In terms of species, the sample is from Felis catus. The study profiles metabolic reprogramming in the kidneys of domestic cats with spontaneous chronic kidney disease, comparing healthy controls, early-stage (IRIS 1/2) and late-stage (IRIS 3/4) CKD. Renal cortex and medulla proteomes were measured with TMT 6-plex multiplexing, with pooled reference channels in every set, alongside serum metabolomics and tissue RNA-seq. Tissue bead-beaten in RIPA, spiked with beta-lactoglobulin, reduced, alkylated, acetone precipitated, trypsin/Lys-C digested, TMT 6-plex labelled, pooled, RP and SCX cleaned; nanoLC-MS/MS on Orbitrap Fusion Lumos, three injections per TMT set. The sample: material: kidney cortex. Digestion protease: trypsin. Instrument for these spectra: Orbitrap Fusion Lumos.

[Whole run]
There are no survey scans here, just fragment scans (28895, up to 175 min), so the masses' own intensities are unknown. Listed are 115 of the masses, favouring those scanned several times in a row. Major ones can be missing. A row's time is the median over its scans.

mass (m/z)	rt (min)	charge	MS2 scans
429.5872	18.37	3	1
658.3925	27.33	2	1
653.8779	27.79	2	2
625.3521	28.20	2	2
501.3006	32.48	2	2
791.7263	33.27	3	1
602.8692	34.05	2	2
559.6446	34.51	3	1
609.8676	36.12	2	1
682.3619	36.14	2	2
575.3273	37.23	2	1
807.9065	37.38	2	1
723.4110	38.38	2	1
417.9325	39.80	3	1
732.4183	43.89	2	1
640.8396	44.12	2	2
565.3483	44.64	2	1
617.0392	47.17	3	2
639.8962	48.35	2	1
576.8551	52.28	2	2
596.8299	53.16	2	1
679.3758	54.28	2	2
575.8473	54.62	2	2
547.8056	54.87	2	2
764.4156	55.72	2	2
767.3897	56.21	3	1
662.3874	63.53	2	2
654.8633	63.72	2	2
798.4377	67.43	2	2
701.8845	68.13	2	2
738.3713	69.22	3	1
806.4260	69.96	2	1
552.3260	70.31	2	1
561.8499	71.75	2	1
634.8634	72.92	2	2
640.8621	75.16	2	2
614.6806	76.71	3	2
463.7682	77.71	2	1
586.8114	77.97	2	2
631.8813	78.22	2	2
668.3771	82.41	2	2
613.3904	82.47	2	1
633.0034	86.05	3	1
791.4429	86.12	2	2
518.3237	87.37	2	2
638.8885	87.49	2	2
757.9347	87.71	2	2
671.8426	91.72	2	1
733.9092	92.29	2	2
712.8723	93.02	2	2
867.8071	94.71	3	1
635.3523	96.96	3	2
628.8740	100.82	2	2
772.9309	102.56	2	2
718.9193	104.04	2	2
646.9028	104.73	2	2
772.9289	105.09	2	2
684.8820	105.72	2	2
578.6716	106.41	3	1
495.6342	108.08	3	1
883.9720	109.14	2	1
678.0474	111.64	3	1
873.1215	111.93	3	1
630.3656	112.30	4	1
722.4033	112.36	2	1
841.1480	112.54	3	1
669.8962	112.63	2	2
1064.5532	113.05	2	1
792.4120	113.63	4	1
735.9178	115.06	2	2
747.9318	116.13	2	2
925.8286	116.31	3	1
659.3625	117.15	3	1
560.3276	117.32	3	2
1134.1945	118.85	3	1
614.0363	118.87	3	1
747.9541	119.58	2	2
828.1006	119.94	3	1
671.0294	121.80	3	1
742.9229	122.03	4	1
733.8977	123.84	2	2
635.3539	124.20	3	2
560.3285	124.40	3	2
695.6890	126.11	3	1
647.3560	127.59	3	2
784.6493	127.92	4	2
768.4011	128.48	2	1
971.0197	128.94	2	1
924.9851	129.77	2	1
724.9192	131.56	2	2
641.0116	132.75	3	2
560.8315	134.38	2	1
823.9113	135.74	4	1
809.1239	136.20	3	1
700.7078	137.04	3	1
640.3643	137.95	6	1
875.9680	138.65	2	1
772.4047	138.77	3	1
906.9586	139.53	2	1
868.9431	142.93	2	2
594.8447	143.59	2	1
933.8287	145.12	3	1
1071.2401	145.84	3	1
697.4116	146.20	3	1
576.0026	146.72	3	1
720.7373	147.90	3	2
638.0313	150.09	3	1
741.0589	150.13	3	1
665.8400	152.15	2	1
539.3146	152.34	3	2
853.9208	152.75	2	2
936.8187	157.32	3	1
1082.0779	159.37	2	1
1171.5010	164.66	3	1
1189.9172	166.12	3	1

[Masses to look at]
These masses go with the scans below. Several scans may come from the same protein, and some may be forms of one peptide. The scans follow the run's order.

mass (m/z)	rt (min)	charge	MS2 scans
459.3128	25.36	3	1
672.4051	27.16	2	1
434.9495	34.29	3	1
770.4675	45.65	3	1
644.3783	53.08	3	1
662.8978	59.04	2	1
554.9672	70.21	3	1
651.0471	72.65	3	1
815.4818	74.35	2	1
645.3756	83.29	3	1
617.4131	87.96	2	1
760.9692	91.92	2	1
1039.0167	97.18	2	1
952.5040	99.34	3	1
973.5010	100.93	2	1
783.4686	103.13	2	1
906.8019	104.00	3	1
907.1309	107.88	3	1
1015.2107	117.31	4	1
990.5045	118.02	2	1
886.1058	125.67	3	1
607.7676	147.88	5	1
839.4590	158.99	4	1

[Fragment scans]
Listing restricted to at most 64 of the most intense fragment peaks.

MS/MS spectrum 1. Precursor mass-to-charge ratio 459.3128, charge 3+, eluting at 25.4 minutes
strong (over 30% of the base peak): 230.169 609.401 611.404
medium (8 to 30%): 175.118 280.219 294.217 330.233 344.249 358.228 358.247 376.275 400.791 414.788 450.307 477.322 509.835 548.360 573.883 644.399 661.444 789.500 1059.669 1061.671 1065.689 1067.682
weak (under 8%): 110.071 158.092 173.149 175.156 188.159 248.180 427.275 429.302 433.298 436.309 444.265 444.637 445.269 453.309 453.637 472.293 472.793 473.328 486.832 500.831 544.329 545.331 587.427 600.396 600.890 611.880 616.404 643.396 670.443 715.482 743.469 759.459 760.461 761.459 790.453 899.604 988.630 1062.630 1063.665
Putative peptide: [+229.1629]-K[+229.1629]GAITAK[+229.1629]
Reliability: fairly confident, 85%
Alternatives: [+229.1629]-K[+229.1629]GAIATK[+229.1629] [doubtful, 5%]
Protein: ubiquitinyl hydrolase 1 (USP8, A0ABI7XGB8)
Assignments (first sequence): 376.275 y1, 548.360 y3, 661.444 y4, 789.500 y6, 587.427 b1, 294.217 b1²⁺, 715.482 b3, 358.247 b3²⁺, 414.788 b4²⁺, 500.831 b6²⁺, 429.302 y2-H2O, 358.228 y5-NH3²⁺, 453.309 precursor-H2O³⁺, 453.637 precursor-NH3³⁺, 230.169 tag ion

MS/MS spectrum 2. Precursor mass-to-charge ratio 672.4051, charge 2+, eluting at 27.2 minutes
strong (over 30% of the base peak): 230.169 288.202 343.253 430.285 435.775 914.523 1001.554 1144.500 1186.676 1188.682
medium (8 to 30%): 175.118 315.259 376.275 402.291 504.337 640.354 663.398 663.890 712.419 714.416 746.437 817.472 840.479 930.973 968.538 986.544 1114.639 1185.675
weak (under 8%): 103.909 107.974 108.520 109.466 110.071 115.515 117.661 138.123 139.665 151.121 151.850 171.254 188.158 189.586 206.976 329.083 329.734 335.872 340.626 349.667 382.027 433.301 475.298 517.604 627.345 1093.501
Putative peptide: [+229.1629]-LSPANQQK[+229.1629]
Reliability: confident, 99%
Protein: Tripartite motif containing 28 (TRIM28, A0ABI8APN6)
Assignments: 376.275 y1, 504.337 y2, 746.437 y4, 817.472 y5, 914.523 y6, 1001.554 y7, 343.253 b1, 430.285 b2, 712.419 b5, 840.479 b6, 968.538 b7, 315.259 a1, 402.291 a2, 663.398 precursor-H2O²⁺, 663.890 precursor-NH3²⁺, 230.169 tag ion

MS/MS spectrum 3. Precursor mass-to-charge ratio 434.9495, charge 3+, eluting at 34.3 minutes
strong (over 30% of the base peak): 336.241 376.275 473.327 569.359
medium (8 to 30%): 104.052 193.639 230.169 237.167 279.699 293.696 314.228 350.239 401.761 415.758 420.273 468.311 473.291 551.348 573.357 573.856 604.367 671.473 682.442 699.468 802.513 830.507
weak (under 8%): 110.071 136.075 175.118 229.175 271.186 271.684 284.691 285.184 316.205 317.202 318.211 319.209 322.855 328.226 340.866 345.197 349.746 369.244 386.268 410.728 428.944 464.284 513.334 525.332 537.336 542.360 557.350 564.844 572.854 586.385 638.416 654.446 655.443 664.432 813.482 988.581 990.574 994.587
Putative peptide: [+229.1629]-RVTIMPK[+229.1629]
Reliability: leaning, 70%
Assignments: 376.275 y1, 473.327 y2, 237.167 y2²⁺, 604.367 y3, 386.268 b1, 193.639 b1²⁺, 586.385 b3, 293.696 b3²⁺, 699.468 b4, 350.239 b4²⁺, 830.507 b5, 415.758 b5²⁺, 464.284 b6²⁺, 468.311 b2-NH3, 569.359 b3-NH3, 284.691 b3-H2O²⁺, 285.184 b3-NH3²⁺, 682.442 b4-NH3, 813.482 b5-NH3, 671.473 a4, 802.513 a5, 428.944 precursor-H2O³⁺, 104.052 M immonium, 230.169 tag ion

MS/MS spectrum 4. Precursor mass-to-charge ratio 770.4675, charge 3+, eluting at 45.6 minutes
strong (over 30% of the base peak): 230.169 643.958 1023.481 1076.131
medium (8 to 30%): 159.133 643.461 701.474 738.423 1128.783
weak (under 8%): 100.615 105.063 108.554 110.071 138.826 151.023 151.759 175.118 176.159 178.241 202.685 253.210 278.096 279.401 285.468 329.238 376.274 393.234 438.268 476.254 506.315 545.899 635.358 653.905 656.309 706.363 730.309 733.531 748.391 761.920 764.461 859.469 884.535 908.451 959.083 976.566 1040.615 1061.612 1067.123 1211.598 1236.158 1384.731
Putative peptide: [+229.1629]-YLEGTDDPVK[+229.1629]K[+229.1629]K[+229.1629]
Reliability: confident, 99%
Protein: Carboxylic ester hydrolase (CES-K1, Q766D7)
Assignments: 376.274 y1, 733.531 y2, 545.899 y3²⁺, 643.958 y5²⁺, 701.474 y6²⁺, 959.083 y11²⁺, 393.234 b1, 506.315 b2, 635.358 b3, 908.451 b6, 1023.481 b7, 764.461 precursor-H2O³⁺, 230.169 tag ion

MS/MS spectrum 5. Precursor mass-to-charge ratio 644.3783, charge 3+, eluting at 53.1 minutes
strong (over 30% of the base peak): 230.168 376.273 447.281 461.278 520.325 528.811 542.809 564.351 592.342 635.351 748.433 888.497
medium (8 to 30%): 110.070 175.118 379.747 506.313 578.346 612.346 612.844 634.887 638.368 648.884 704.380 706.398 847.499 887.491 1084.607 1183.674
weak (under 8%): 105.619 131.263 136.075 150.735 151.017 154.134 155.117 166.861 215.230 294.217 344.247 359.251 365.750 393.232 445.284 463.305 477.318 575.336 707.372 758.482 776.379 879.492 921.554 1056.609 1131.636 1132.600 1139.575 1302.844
Putative peptide: [+229.1629]-K[+229.1629]GNYYVIN[+0.9840]GSK[+229.1629]
Reliability: fairly confident, 90%
Protein: Short/branched chain specific acyl-CoA dehydrogenase, mitochondrial (ACADSB, A0ABI7X857)
Assignments: 376.273 y1, 463.305 y2, 520.325 y3, 635.351 y4, 748.433 y5, 847.499 y6, 294.217 b1²⁺, 758.482 b3, 379.747 b3²⁺, 921.554 b4, 461.278 b4²⁺, 1084.607 b5, 542.809 b5²⁺, 1183.674 b6, 592.342 b6²⁺, 648.884 b7²⁺, 706.398 b8²⁺, 359.251 y1-NH3, 1056.609 a5, 638.368 precursor-H2O³⁺, 136.075 Y immonium, 230.168 tag ion

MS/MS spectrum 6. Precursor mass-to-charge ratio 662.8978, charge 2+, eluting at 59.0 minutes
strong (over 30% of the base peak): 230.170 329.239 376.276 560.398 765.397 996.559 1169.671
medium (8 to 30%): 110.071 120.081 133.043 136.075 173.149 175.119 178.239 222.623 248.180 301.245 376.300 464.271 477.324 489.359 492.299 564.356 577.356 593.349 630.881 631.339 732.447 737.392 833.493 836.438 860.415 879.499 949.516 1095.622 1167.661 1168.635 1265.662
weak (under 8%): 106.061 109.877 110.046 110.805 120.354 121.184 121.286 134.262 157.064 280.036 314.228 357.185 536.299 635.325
Putative peptide: [+229.1629]-VYTGDALK[+229.1629]
Reliability: confident, 99%
Protein: Proteasome subunit beta (PSMB1, A0ABI7YW52)
Assignments: 376.276 y1, 489.359 y2, 560.398 y3, 732.447 y5, 833.493 y6, 996.559 y7, 329.239 b1, 492.299 b2, 593.349 b3, 765.397 b5, 836.438 b6, 949.516 b7, 301.245 a1, 136.075 Y immonium, 230.170 tag ion

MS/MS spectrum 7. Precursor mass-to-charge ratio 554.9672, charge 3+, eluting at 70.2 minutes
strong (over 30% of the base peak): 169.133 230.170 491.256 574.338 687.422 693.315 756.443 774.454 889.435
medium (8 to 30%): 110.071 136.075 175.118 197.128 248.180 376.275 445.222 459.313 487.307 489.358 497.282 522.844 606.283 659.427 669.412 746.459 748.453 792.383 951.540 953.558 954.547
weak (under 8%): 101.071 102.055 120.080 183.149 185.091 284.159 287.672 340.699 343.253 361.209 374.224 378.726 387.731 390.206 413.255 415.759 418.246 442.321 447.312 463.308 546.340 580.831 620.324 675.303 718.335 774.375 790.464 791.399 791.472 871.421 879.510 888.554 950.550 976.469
Putative peptide: [+229.1629]-GSLSLSPVSN[+0.9840]TSQR
Reliability: confident, 99%
Protein: Sterol carrier protein 2 (SCP2, A0ABI7ZBT2)
Assignments: 175.118 y1, 390.206 y3, 491.256 y4, 606.283 y5, 693.315 y6, 792.383 y7, 889.435 y8, 445.222 y8²⁺, 976.469 y9, 374.224 b2, 487.307 b3, 574.338 b4, 687.422 b5, 774.454 b6, 675.303 y6-H2O, 774.375 y7-H2O, 871.421 y8-H2O, 669.412 b5-H2O, 756.443 b6-H2O, 459.313 a3, 546.340 a4, 659.427 a5, 746.459 a6, 169.133 int. PV-CO, 185.091 int. SP, 197.128 int. PV, 284.159 int. SPV, 101.071 Q immonium, 230.170 tag ion

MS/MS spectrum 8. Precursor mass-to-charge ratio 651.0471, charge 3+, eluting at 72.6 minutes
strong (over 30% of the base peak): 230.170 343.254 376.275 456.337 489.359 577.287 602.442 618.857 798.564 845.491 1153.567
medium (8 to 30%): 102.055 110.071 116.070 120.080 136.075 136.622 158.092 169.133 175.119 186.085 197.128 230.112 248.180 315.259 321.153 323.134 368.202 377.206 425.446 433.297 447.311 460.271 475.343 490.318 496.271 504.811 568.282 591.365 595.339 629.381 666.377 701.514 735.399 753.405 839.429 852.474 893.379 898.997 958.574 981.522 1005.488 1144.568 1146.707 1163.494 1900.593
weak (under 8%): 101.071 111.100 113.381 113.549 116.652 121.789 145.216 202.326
Putative peptide: [+229.1629]-HEVASVEGDPVILK[+229.1629]
Reliability: confident, 99%
Protein: Nondiscriminating glutamyl-tRNA synthetase EARS2, mitochondrial (EARS2, A0ABI7ZNQ8)
Assignments: 376.275 y1, 489.359 y2, 602.442 y3, 701.514 y4, 798.564 y5, 496.271 b2, 595.339 b3, 666.377 b4, 753.405 b5, 377.206 b5²⁺, 852.474 b6, 981.522 b7, 1153.567 b9, 577.287 b9²⁺, 735.399 b5-H2O, 368.202 b5-H2O²⁺, 568.282 b9-H2O²⁺, 169.133 int. PV-CO, 197.128 int. PV, 102.055 E immonium, 110.071 H immonium, 230.170 tag ion

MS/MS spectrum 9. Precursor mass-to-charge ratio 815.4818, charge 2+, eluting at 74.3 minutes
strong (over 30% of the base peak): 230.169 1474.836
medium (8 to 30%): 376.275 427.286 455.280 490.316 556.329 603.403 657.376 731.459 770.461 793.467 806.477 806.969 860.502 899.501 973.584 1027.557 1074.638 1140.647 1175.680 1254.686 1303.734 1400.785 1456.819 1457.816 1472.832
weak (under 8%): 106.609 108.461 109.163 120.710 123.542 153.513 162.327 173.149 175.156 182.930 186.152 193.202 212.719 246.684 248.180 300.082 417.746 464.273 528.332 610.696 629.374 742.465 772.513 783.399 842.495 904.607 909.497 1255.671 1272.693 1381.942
Putative peptide: [+229.1629]-PQTTLEQLNK[+229.1629]
Reliability: confident, 99%
Protein: Acetyl-CoA acyltransferase 2 (ACAA2, A0ABI7Y556)
Assignments: 376.275 y1, 490.316 y2, 603.403 y3, 731.459 y4, 860.502 y5, 973.584 y6, 1074.638 y7, 1175.680 y8, 1303.734 y9, 455.280 b2, 556.329 b3, 657.376 b4, 770.461 b5, 899.501 b6, 1027.557 b7, 1140.647 b8, 1254.686 b9, 842.495 y5-H2O, 427.286 a2, 528.332 a3, 629.374 a4, 742.465 a5, 806.477 precursor-H2O²⁺, 806.969 precursor-NH3²⁺, 230.169 tag ion, 1255.671 b9+i

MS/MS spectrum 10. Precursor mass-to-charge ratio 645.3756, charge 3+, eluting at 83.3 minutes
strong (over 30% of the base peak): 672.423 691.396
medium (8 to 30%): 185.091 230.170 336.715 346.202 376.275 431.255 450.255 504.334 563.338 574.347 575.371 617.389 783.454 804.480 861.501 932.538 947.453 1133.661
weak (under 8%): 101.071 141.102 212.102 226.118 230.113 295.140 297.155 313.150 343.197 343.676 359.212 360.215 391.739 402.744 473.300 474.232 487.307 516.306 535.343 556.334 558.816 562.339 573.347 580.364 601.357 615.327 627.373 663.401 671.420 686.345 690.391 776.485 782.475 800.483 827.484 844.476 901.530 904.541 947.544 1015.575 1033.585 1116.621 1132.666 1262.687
Putative peptide: [+229.1629]-GYLQIGATTQPAQK[+229.1629]
Reliability: confident, 99%
Protein: Carboxylic ester hydrolase (CES-K1, Q766D7)
Assignments: 376.275 y1, 504.334 y2, 575.371 y3, 672.423 y4, 336.715 y4²⁺, 800.483 y5, 901.530 y6, 450.255 b2, 563.338 b3, 691.396 b4, 804.480 b5, 861.501 b6, 932.538 b7, 1033.585 b8, 1262.687 b10, 487.307 y2-NH3, 783.454 y5-NH3, 844.476 b6-NH3, 1015.575 b8-H2O, 1116.621 b9-H2O, 535.343 a3, 663.401 a4, 776.485 a5, 904.541 a7, 212.102 int. TQ-H2O, 226.118 int. QP, 230.113 int. TQ, 297.155 int. QPA, 343.197 int. IGAT, 101.071 Q immonium, 230.170 tag ion

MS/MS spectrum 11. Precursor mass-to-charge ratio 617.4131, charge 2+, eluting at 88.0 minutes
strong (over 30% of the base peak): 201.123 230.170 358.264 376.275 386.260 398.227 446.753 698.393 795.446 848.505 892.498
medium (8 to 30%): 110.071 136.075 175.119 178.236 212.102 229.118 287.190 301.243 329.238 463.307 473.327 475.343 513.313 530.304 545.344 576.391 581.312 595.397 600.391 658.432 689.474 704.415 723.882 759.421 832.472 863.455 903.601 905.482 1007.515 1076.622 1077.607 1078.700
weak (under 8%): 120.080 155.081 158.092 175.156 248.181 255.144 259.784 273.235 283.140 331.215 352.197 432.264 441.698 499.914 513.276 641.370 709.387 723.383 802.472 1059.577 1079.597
Putative peptide: [+229.1629]-TTILLSK[+229.1629]
Reliability: tentative, 55%
Alternatives: [+229.1629]-TTLLISK[+229.1629] [doubtful, 25%]; [+229.1629]-TTIILSK[+229.1629] [doubtful, 5%]
Protein: Dynactin subunit 3 (DCTN3, A0ABI7XGW3)
Assignments (first sequence): 376.275 y1, 463.307 y2, 576.391 y3, 689.474 y4, 903.601 y6, 331.215 b1, 432.264 b2, 545.344 b3, 658.432 b4, 358.264 y1-H2O, 230.170 tag ion

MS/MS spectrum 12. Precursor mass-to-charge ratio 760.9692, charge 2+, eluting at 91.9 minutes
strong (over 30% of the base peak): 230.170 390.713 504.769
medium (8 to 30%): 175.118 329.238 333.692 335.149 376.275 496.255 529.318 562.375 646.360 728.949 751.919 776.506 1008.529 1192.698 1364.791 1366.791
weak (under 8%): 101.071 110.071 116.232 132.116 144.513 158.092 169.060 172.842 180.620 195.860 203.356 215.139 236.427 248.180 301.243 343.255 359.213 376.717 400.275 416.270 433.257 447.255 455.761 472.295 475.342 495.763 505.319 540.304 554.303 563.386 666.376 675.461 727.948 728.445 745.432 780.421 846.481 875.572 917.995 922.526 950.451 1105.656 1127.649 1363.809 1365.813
Putative peptide: [+229.1629]-VSTEVTLSVK[+229.1629]
Reliability: confident, 99%
Protein: Phosphatidylinositol-3-phosphatase SAC1 (SACM1L, A0ABI8ALI2)
Assignments: 376.275 y1, 475.342 y2, 562.375 y3, 675.461 y4, 776.506 y5, 875.572 y6, 1105.656 y8, 1192.698 y9, 329.238 b1, 416.270 b2, 646.360 b4, 745.432 b5, 846.481 b6, 1127.649 b9-H2O, 301.243 a1, 230.170 tag ion, 563.386 y3+i

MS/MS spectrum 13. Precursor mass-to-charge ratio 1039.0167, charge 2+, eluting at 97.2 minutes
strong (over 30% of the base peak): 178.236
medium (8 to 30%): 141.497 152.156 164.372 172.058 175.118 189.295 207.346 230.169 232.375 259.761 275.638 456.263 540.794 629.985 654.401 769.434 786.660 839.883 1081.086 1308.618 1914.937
Putative peptide: [+229.1629]-PEVVDTC[+57.0215]SLASPASVC[+57.0215]R
Reliability: fairly confident, 90%
Protein: Leukotriene A(4) hydrolase (LTA4H, A0ABI7XWI5)
Assignments: 175.118 y1, 1308.618 y12, 456.263 b2, 654.401 b4, 769.434 b5, 230.169 tag ion

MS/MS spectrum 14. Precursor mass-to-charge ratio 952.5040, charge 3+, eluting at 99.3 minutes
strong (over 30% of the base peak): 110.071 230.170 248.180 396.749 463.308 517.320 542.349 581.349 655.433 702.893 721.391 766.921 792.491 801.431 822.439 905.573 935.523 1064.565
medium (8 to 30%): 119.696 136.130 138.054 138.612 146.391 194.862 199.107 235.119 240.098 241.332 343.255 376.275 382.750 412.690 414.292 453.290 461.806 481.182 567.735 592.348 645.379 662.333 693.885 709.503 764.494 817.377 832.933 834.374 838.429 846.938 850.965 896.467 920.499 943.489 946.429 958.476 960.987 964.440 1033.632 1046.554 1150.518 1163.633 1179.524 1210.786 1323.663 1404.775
Putative peptide: [+229.1629]-LAQIHIQQQDQC[+57.0215]VEITEESK[+229.1629]
Reliability: confident, 99%
Protein: Dynactin subunit 3 (DCTN3, A0ABI7XGW3)
Assignments: 376.275 y1, 463.308 y2, 592.348 y3, 721.391 y4, 822.439 y5, 935.523 y6, 1064.565 y7, 1163.633 y8, 1323.663 y9, 662.333 y9²⁺, 343.255 b1, 414.292 b2, 542.349 b3, 655.433 b4, 792.491 b5, 396.749 b5²⁺, 905.573 b6, 453.290 b6²⁺, 1033.632 b7, 517.320 b7²⁺, 581.349 b8²⁺, 645.379 b9²⁺, 1404.775 b10, 702.893 b10²⁺, 766.921 b11²⁺, 846.938 b12²⁺, 896.467 b13²⁺, 960.987 b14²⁺, 1046.554 y7-H2O, 693.885 b10-H2O²⁺, 838.429 b12-NH3²⁺, 764.494 a5, 110.071 H immonium, 230.170 tag ion

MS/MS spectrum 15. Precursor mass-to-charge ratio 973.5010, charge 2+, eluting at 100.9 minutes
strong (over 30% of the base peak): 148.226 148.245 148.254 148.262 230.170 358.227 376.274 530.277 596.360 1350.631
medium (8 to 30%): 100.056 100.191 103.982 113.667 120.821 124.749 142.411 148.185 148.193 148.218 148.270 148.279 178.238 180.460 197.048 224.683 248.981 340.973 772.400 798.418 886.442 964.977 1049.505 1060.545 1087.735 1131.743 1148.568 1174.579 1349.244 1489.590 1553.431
Putative peptide: [+229.1629]-QGDLENYVSDGYK[+229.1629]
Reliability: confident, 99%
Protein: BAR/IMD domain-containing adapter protein 2 (BAIAP2, A0ABI7ZSN9)
Assignments: 376.274 y1, 596.360 y3, 798.418 y5, 1060.545 y7, 1174.579 y8, 358.227 b1, 530.277 b3, 772.400 b5, 886.442 b6, 1049.505 b7, 1148.568 b8, 1350.631 b10, 964.977 precursor-NH3²⁺, 230.170 tag ion

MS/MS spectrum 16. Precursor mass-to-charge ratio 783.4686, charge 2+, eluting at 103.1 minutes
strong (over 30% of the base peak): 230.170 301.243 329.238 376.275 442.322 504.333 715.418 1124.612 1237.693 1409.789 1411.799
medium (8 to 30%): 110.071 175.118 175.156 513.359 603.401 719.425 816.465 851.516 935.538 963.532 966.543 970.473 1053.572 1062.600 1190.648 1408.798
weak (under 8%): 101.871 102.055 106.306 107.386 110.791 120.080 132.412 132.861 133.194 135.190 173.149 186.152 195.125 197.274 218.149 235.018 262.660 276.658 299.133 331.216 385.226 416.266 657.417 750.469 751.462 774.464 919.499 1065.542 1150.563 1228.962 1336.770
Putative peptide: [+229.1629]-VLASDTFVQK[+229.1629]
Reliability: confident, 99%
Protein: Sterol carrier protein 2 (SCP2, A0ABI7ZBT2)
Assignments: 376.275 y1, 504.333 y2, 603.401 y3, 750.469 y4, 851.516 y5, 966.543 y6, 1053.572 y7, 1124.612 y8, 1237.693 y9, 329.238 b1, 442.322 b2, 513.359 b3, 715.418 b5, 816.465 b6, 963.532 b7, 1062.600 b8, 1190.648 b9, 301.243 a1, 935.538 a7, 774.464 precursor-H2O²⁺, 120.080 F immonium, 230.170 tag ion, 751.462 y4+i

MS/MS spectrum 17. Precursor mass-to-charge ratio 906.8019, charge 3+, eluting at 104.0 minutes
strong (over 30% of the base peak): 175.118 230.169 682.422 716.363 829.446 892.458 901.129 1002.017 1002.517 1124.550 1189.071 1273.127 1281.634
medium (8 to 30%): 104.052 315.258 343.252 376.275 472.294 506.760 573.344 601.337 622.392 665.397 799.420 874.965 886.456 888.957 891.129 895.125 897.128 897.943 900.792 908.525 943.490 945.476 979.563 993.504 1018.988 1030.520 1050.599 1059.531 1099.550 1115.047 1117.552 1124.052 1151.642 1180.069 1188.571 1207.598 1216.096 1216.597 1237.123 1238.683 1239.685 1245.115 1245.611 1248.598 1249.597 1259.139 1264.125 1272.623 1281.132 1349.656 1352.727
Putative peptide: [+229.1629]-LEEDINSSMTNSTAASRPPVTLR
Reliability: confident, 99%
Protein: K Homology domain-containing protein (PCBP1, A0ABI7ZIP3)
Assignments: 175.118 y1, 682.422 y6, 945.476 y18²⁺, 1002.017 y19²⁺, 1059.531 y20²⁺, 1124.052 y21²⁺, 1188.571 y22²⁺, 343.252 b1, 472.294 b2, 601.337 b3, 716.363 b4, 829.446 b5, 943.490 b6, 1030.520 b7, 1117.552 b8, 1248.598 b9, 1018.988 b17²⁺, 1216.096 b21²⁺, 665.397 y6-NH3, 908.525 y8-NH3, 979.563 y9-NH3, 1050.599 y10-NH3, 1151.642 y11-NH3, 1238.683 y12-NH3, 1352.727 y13-NH3, 993.504 y19-NH3²⁺, 1115.047 y21-H2O²⁺, 1180.069 y22-NH3²⁺, 1099.550 b8-H2O, 1264.125 b22-NH3²⁺, 315.258 a1, 573.344 a3, 1002.517 a7, 900.792 precursor-H2O³⁺, 901.129 precursor-NH3³⁺, 104.052 M immonium, 230.169 tag ion, 1124.550 y21²⁺+i, 1189.071 y22²⁺+i, 1216.597 b21²⁺+i, 1239.685 y12-NH3+i, 1249.597 b9+i

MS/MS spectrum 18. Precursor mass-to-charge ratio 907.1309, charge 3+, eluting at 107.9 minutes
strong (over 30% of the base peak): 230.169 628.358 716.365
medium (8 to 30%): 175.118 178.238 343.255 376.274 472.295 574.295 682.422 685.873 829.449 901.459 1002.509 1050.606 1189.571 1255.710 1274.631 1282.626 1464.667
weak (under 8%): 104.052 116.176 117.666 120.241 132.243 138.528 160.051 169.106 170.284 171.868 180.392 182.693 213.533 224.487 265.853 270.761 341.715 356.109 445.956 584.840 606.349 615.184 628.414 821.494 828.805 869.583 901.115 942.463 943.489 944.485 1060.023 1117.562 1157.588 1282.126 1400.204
Putative peptide: [+229.1629]-LEEDINSSMTN[+0.9840]STAASRPPVTLR
Reliability: tentative, 40%
Protein: K Homology domain-containing protein (PCBP1, A0ABI7ZIP3), if the peptide is right
Assignments: 175.118 y1, 682.422 y6, 341.715 y6²⁺, 584.840 y11²⁺, 1255.710 y12, 628.358 y12²⁺, 685.873 y13²⁺, 1002.509 y19²⁺, 1060.023 y20²⁺, 343.255 b1, 472.295 b2, 716.365 b4, 829.449 b5, 943.489 b6, 1117.562 b8, 1464.667 b11, 821.494 y7-NH3, 1050.606 y10-NH3, 901.459 precursor-NH3³⁺, 104.052 M immonium, 230.169 tag ion, 944.485 b6+i

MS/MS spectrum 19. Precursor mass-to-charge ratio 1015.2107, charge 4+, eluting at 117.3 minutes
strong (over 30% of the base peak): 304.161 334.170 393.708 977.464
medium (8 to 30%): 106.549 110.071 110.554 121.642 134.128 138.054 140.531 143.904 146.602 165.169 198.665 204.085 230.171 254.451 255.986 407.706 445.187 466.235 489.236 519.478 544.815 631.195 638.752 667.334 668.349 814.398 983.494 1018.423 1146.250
Putative peptide: [+229.1629]-GAHGDFYPFDGPGGTLAHAYEPGPGLGGDAHFDEDER
Reliability: tentative, 60%
Protein: Matrilysin (MMP7, P55032), if the peptide is right
Assignments: 304.161 y2, 1018.423 y8, 667.334 b5, 334.170 b5²⁺, 814.398 b6, 407.706 b6²⁺, 977.464 b7, 489.236 b7²⁺, 110.071 H immonium, 230.171 tag ion

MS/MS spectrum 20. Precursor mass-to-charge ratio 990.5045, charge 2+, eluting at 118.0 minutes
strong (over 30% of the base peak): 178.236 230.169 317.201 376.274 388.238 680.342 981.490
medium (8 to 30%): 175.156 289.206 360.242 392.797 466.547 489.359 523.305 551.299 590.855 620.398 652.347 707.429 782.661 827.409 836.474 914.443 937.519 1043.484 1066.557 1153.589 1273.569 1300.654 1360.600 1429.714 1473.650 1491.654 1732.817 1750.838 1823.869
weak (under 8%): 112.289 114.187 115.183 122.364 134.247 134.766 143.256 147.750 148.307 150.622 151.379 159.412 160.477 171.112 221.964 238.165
Putative peptide: [+229.1629]-SAYEFSETESMLK[+229.1629]
Reliability: confident, 99%
Protein: Leukotriene A(4) hydrolase (LTA4H, A0ABI7XWI5)
Assignments: 376.274 y1, 489.359 y2, 620.398 y3, 707.429 y4, 836.474 y5, 937.519 y6, 1066.557 y7, 1153.589 y8, 1300.654 y9, 1429.714 y10, 317.201 b1, 388.238 b2, 551.299 b3, 680.342 b4, 827.409 b5, 914.443 b6, 1043.484 b7, 1273.569 b9, 1360.600 b10, 1491.654 b11, 289.206 a1, 360.242 a2, 523.305 a3, 652.347 a4, 981.490 precursor-H2O²⁺, 230.169 tag ion

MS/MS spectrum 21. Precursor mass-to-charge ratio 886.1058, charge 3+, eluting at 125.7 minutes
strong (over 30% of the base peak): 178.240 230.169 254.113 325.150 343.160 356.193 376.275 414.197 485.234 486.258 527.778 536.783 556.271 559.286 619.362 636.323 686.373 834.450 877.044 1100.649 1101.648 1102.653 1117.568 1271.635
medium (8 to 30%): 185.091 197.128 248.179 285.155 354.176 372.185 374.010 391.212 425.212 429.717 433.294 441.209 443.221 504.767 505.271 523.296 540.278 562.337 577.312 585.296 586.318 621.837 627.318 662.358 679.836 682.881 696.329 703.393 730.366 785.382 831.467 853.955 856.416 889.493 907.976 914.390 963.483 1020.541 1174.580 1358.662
Putative peptide: [+42.0106]-AASAAAASAAAAAAASASPGPGEGSAGGEK[+229.1629]
Reliability: confident, 99%
Protein: Tripartite motif containing 28 (TRIM28, A0ABI8APN6)
Assignments: 376.275 y1, 562.337 y3, 619.362 y4, 834.450 y7, 963.483 y8, 1117.568 y10, 559.286 y10²⁺, 1174.580 y11, 1271.635 y12, 636.323 y12²⁺, 1358.662 y13, 679.836 y13²⁺, 185.091 b2, 343.160 b4, 414.197 b5, 485.234 b6, 556.271 b7, 785.382 b10, 856.416 b11, 627.318 y12-H2O²⁺, 254.113 b3-H2O, 325.150 b4-H2O, 696.329 b9-H2O, 285.155 int. AAAA, 230.169 tag ion

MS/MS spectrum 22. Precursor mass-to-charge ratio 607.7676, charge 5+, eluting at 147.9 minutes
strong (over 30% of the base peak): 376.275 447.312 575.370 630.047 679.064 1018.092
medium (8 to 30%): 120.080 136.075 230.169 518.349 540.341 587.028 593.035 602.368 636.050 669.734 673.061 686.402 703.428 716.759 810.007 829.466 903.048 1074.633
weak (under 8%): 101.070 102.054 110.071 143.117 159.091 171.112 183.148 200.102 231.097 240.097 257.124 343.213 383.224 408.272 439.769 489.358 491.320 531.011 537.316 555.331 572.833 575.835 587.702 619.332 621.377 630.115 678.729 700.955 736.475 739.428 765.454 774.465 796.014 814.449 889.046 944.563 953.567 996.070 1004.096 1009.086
Putative peptide: [+229.1629]-LK[+229.1629]DK[+229.1629]EVAFWTELLAQGAAK[+229.1629]
Reliability: confident, 99%
Protein: Carboxylic ester hydrolase (CES-K1, Q766D7)
Assignments: 376.275 y1, 447.312 y2, 518.349 y3, 575.370 y4, 703.428 y5, 774.465 y6, 408.272 b3²⁺, 700.955 b6²⁺, 736.475 b7²⁺, 491.320 b7³⁺, 810.007 b8²⁺, 540.341 b8³⁺, 903.048 b9²⁺, 602.368 b9³⁺, 953.567 b10²⁺, 636.050 b10³⁺, 1018.092 b11²⁺, 679.064 b11³⁺, 1074.633 b12²⁺, 716.759 b12³⁺, 686.402 y5-NH3, 944.563 b10-H2O²⁺, 1009.086 b11-H2O²⁺, 143.117 int. VA-CO, 171.112 int. VA, 200.102 int. AQ, 231.097 int. TE, 257.124 int. AQG, 101.070 Q immonium, 102.054 E immonium, 120.080 F immonium, 159.091 W immonium, 230.169 tag ion

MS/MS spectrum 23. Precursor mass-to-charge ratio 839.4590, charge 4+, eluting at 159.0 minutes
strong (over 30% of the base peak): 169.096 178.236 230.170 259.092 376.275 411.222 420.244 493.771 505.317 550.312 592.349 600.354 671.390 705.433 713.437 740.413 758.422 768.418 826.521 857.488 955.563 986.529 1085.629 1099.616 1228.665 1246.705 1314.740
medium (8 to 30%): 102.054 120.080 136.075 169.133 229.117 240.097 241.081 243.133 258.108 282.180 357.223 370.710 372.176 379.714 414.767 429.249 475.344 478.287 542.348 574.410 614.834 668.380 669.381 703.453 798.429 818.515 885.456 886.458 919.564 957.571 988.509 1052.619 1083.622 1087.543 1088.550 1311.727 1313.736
Putative peptide: [+229.1629]-AAAVESVELEEEVIPALEPTETLLSEK[+229.1629]
Reliability: confident, 99%
Protein: Bcl-2 Bcl-2 homology region 1-3 domain-containing protein (BCL2L13, A0ABI7YY40)
Assignments: 376.275 y1, 505.317 y2, 592.349 y3, 705.433 y4, 818.515 y5, 919.564 y6, 1246.705 y9, 542.348 b4, 671.390 b5, 758.422 b6, 857.488 b7, 986.529 b8, 1099.616 b9, 1228.665 b10, 740.413 b6-H2O, 282.180 int. IPA, 372.176 int. ELE, 411.222 int. PALE, 102.054 E immonium, 230.170 tag ion

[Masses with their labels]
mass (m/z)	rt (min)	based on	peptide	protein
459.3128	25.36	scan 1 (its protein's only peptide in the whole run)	[+229.1629]-K[+229.1629]GAITAK[+229.1629]	USP8 (rests on one peptide)
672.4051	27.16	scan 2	[+229.1629]-LSPANQQK[+229.1629]	TRIM28
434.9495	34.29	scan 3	[+229.1629]-RVTIMPK[+229.1629] (uncertain)	-
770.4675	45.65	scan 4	[+229.1629]-YLEGTDDPVK[+229.1629]K[+229.1629]K[+229.1629]	CES-K1
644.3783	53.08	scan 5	[+229.1629]-K[+229.1629]GNYYVIN[+0.9840]GSK[+229.1629]	ACADSB
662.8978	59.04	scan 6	[+229.1629]-VYTGDALK[+229.1629]	PSMB1
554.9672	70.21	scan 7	[+229.1629]-GSLSLSPVSN[+0.9840]TSQR	SCP2
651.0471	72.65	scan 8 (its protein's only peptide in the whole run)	[+229.1629]-HEVASVEGDPVILK[+229.1629]	EARS2 (rests on one peptide)
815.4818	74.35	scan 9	[+229.1629]-PQTTLEQLNK[+229.1629]	ACAA2
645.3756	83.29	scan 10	[+229.1629]-GYLQIGATTQPAQK[+229.1629]	CES-K1
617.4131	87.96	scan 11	[+229.1629]-TTILLSK[+229.1629] (I or L uncertain)	DCTN3
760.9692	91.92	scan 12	[+229.1629]-VSTEVTLSVK[+229.1629]	SACM1L
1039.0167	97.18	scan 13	[+229.1629]-PEVVDTC[+57.0215]SLASPASVC[+57.0215]R	LTA4H
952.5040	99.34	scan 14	[+229.1629]-LAQIHIQQQDQC[+57.0215]VEITEESK[+229.1629]	DCTN3
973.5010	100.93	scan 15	[+229.1629]-QGDLENYVSDGYK[+229.1629]	BAIAP2
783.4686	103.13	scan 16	[+229.1629]-VLASDTFVQK[+229.1629]	SCP2
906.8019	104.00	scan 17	[+229.1629]-LEEDINSSMTNSTAASRPPVTLR	PCBP1
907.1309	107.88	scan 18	[+229.1629]-LEEDINSSMTN[+0.9840]STAASRPPVTLR (only a guess)	PCBP1, if the peptide is right
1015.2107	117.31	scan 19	[+229.1629]-GAHGDFYPFDGPGGTLAHAYEPGPGLGGDAHFDEDER (uncertain)	MMP7, if the peptide is right
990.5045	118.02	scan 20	[+229.1629]-SAYEFSETESMLK[+229.1629]	LTA4H
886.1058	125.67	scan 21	[+42.0106]-AASAAAASAAAAAAASASPGPGEGSAGGEK[+229.1629]	TRIM28
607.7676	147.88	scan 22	[+229.1629]-LK[+229.1629]DK[+229.1629]EVAFWTELLAQGAAK[+229.1629]	CES-K1
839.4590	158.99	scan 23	[+229.1629]-AAAVESVELEEEVIPALEPTETLLSEK[+229.1629]	BCL2L13

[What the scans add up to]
- Scans 2 and 21: 2 peptides of Tripartite motif containing 28 (TRIM28, A0ABI8APN6). These scans cover residues 2-31 and 694-701 of its 833 residues.
- Scans 4, 10 and 22: 3 peptides of Carboxylic ester hydrolase (CES-K1, Q766D7). These scans cover residues 402-413 and 524-556 of its 566 residues.
- Scans 7 and 16: 2 peptides of Sterol carrier protein 2 (SCP2, A0ABI7ZBT2). These scans cover residues 141-154 and 253-262 of its 562 residues.
- Scans 11 and 14: 2 peptides of Dynactin subunit 3 (DCTN3, A0ABI7XGW3). These scans cover residues 129-148 and 157-163 of its 186 residues.
- Scans 13 and 20: 2 peptides of Leukotriene A(4) hydrolase (LTA4H, A0ABI7XWI5). These scans cover residues 2-18 and 231-243 of its 619 residues.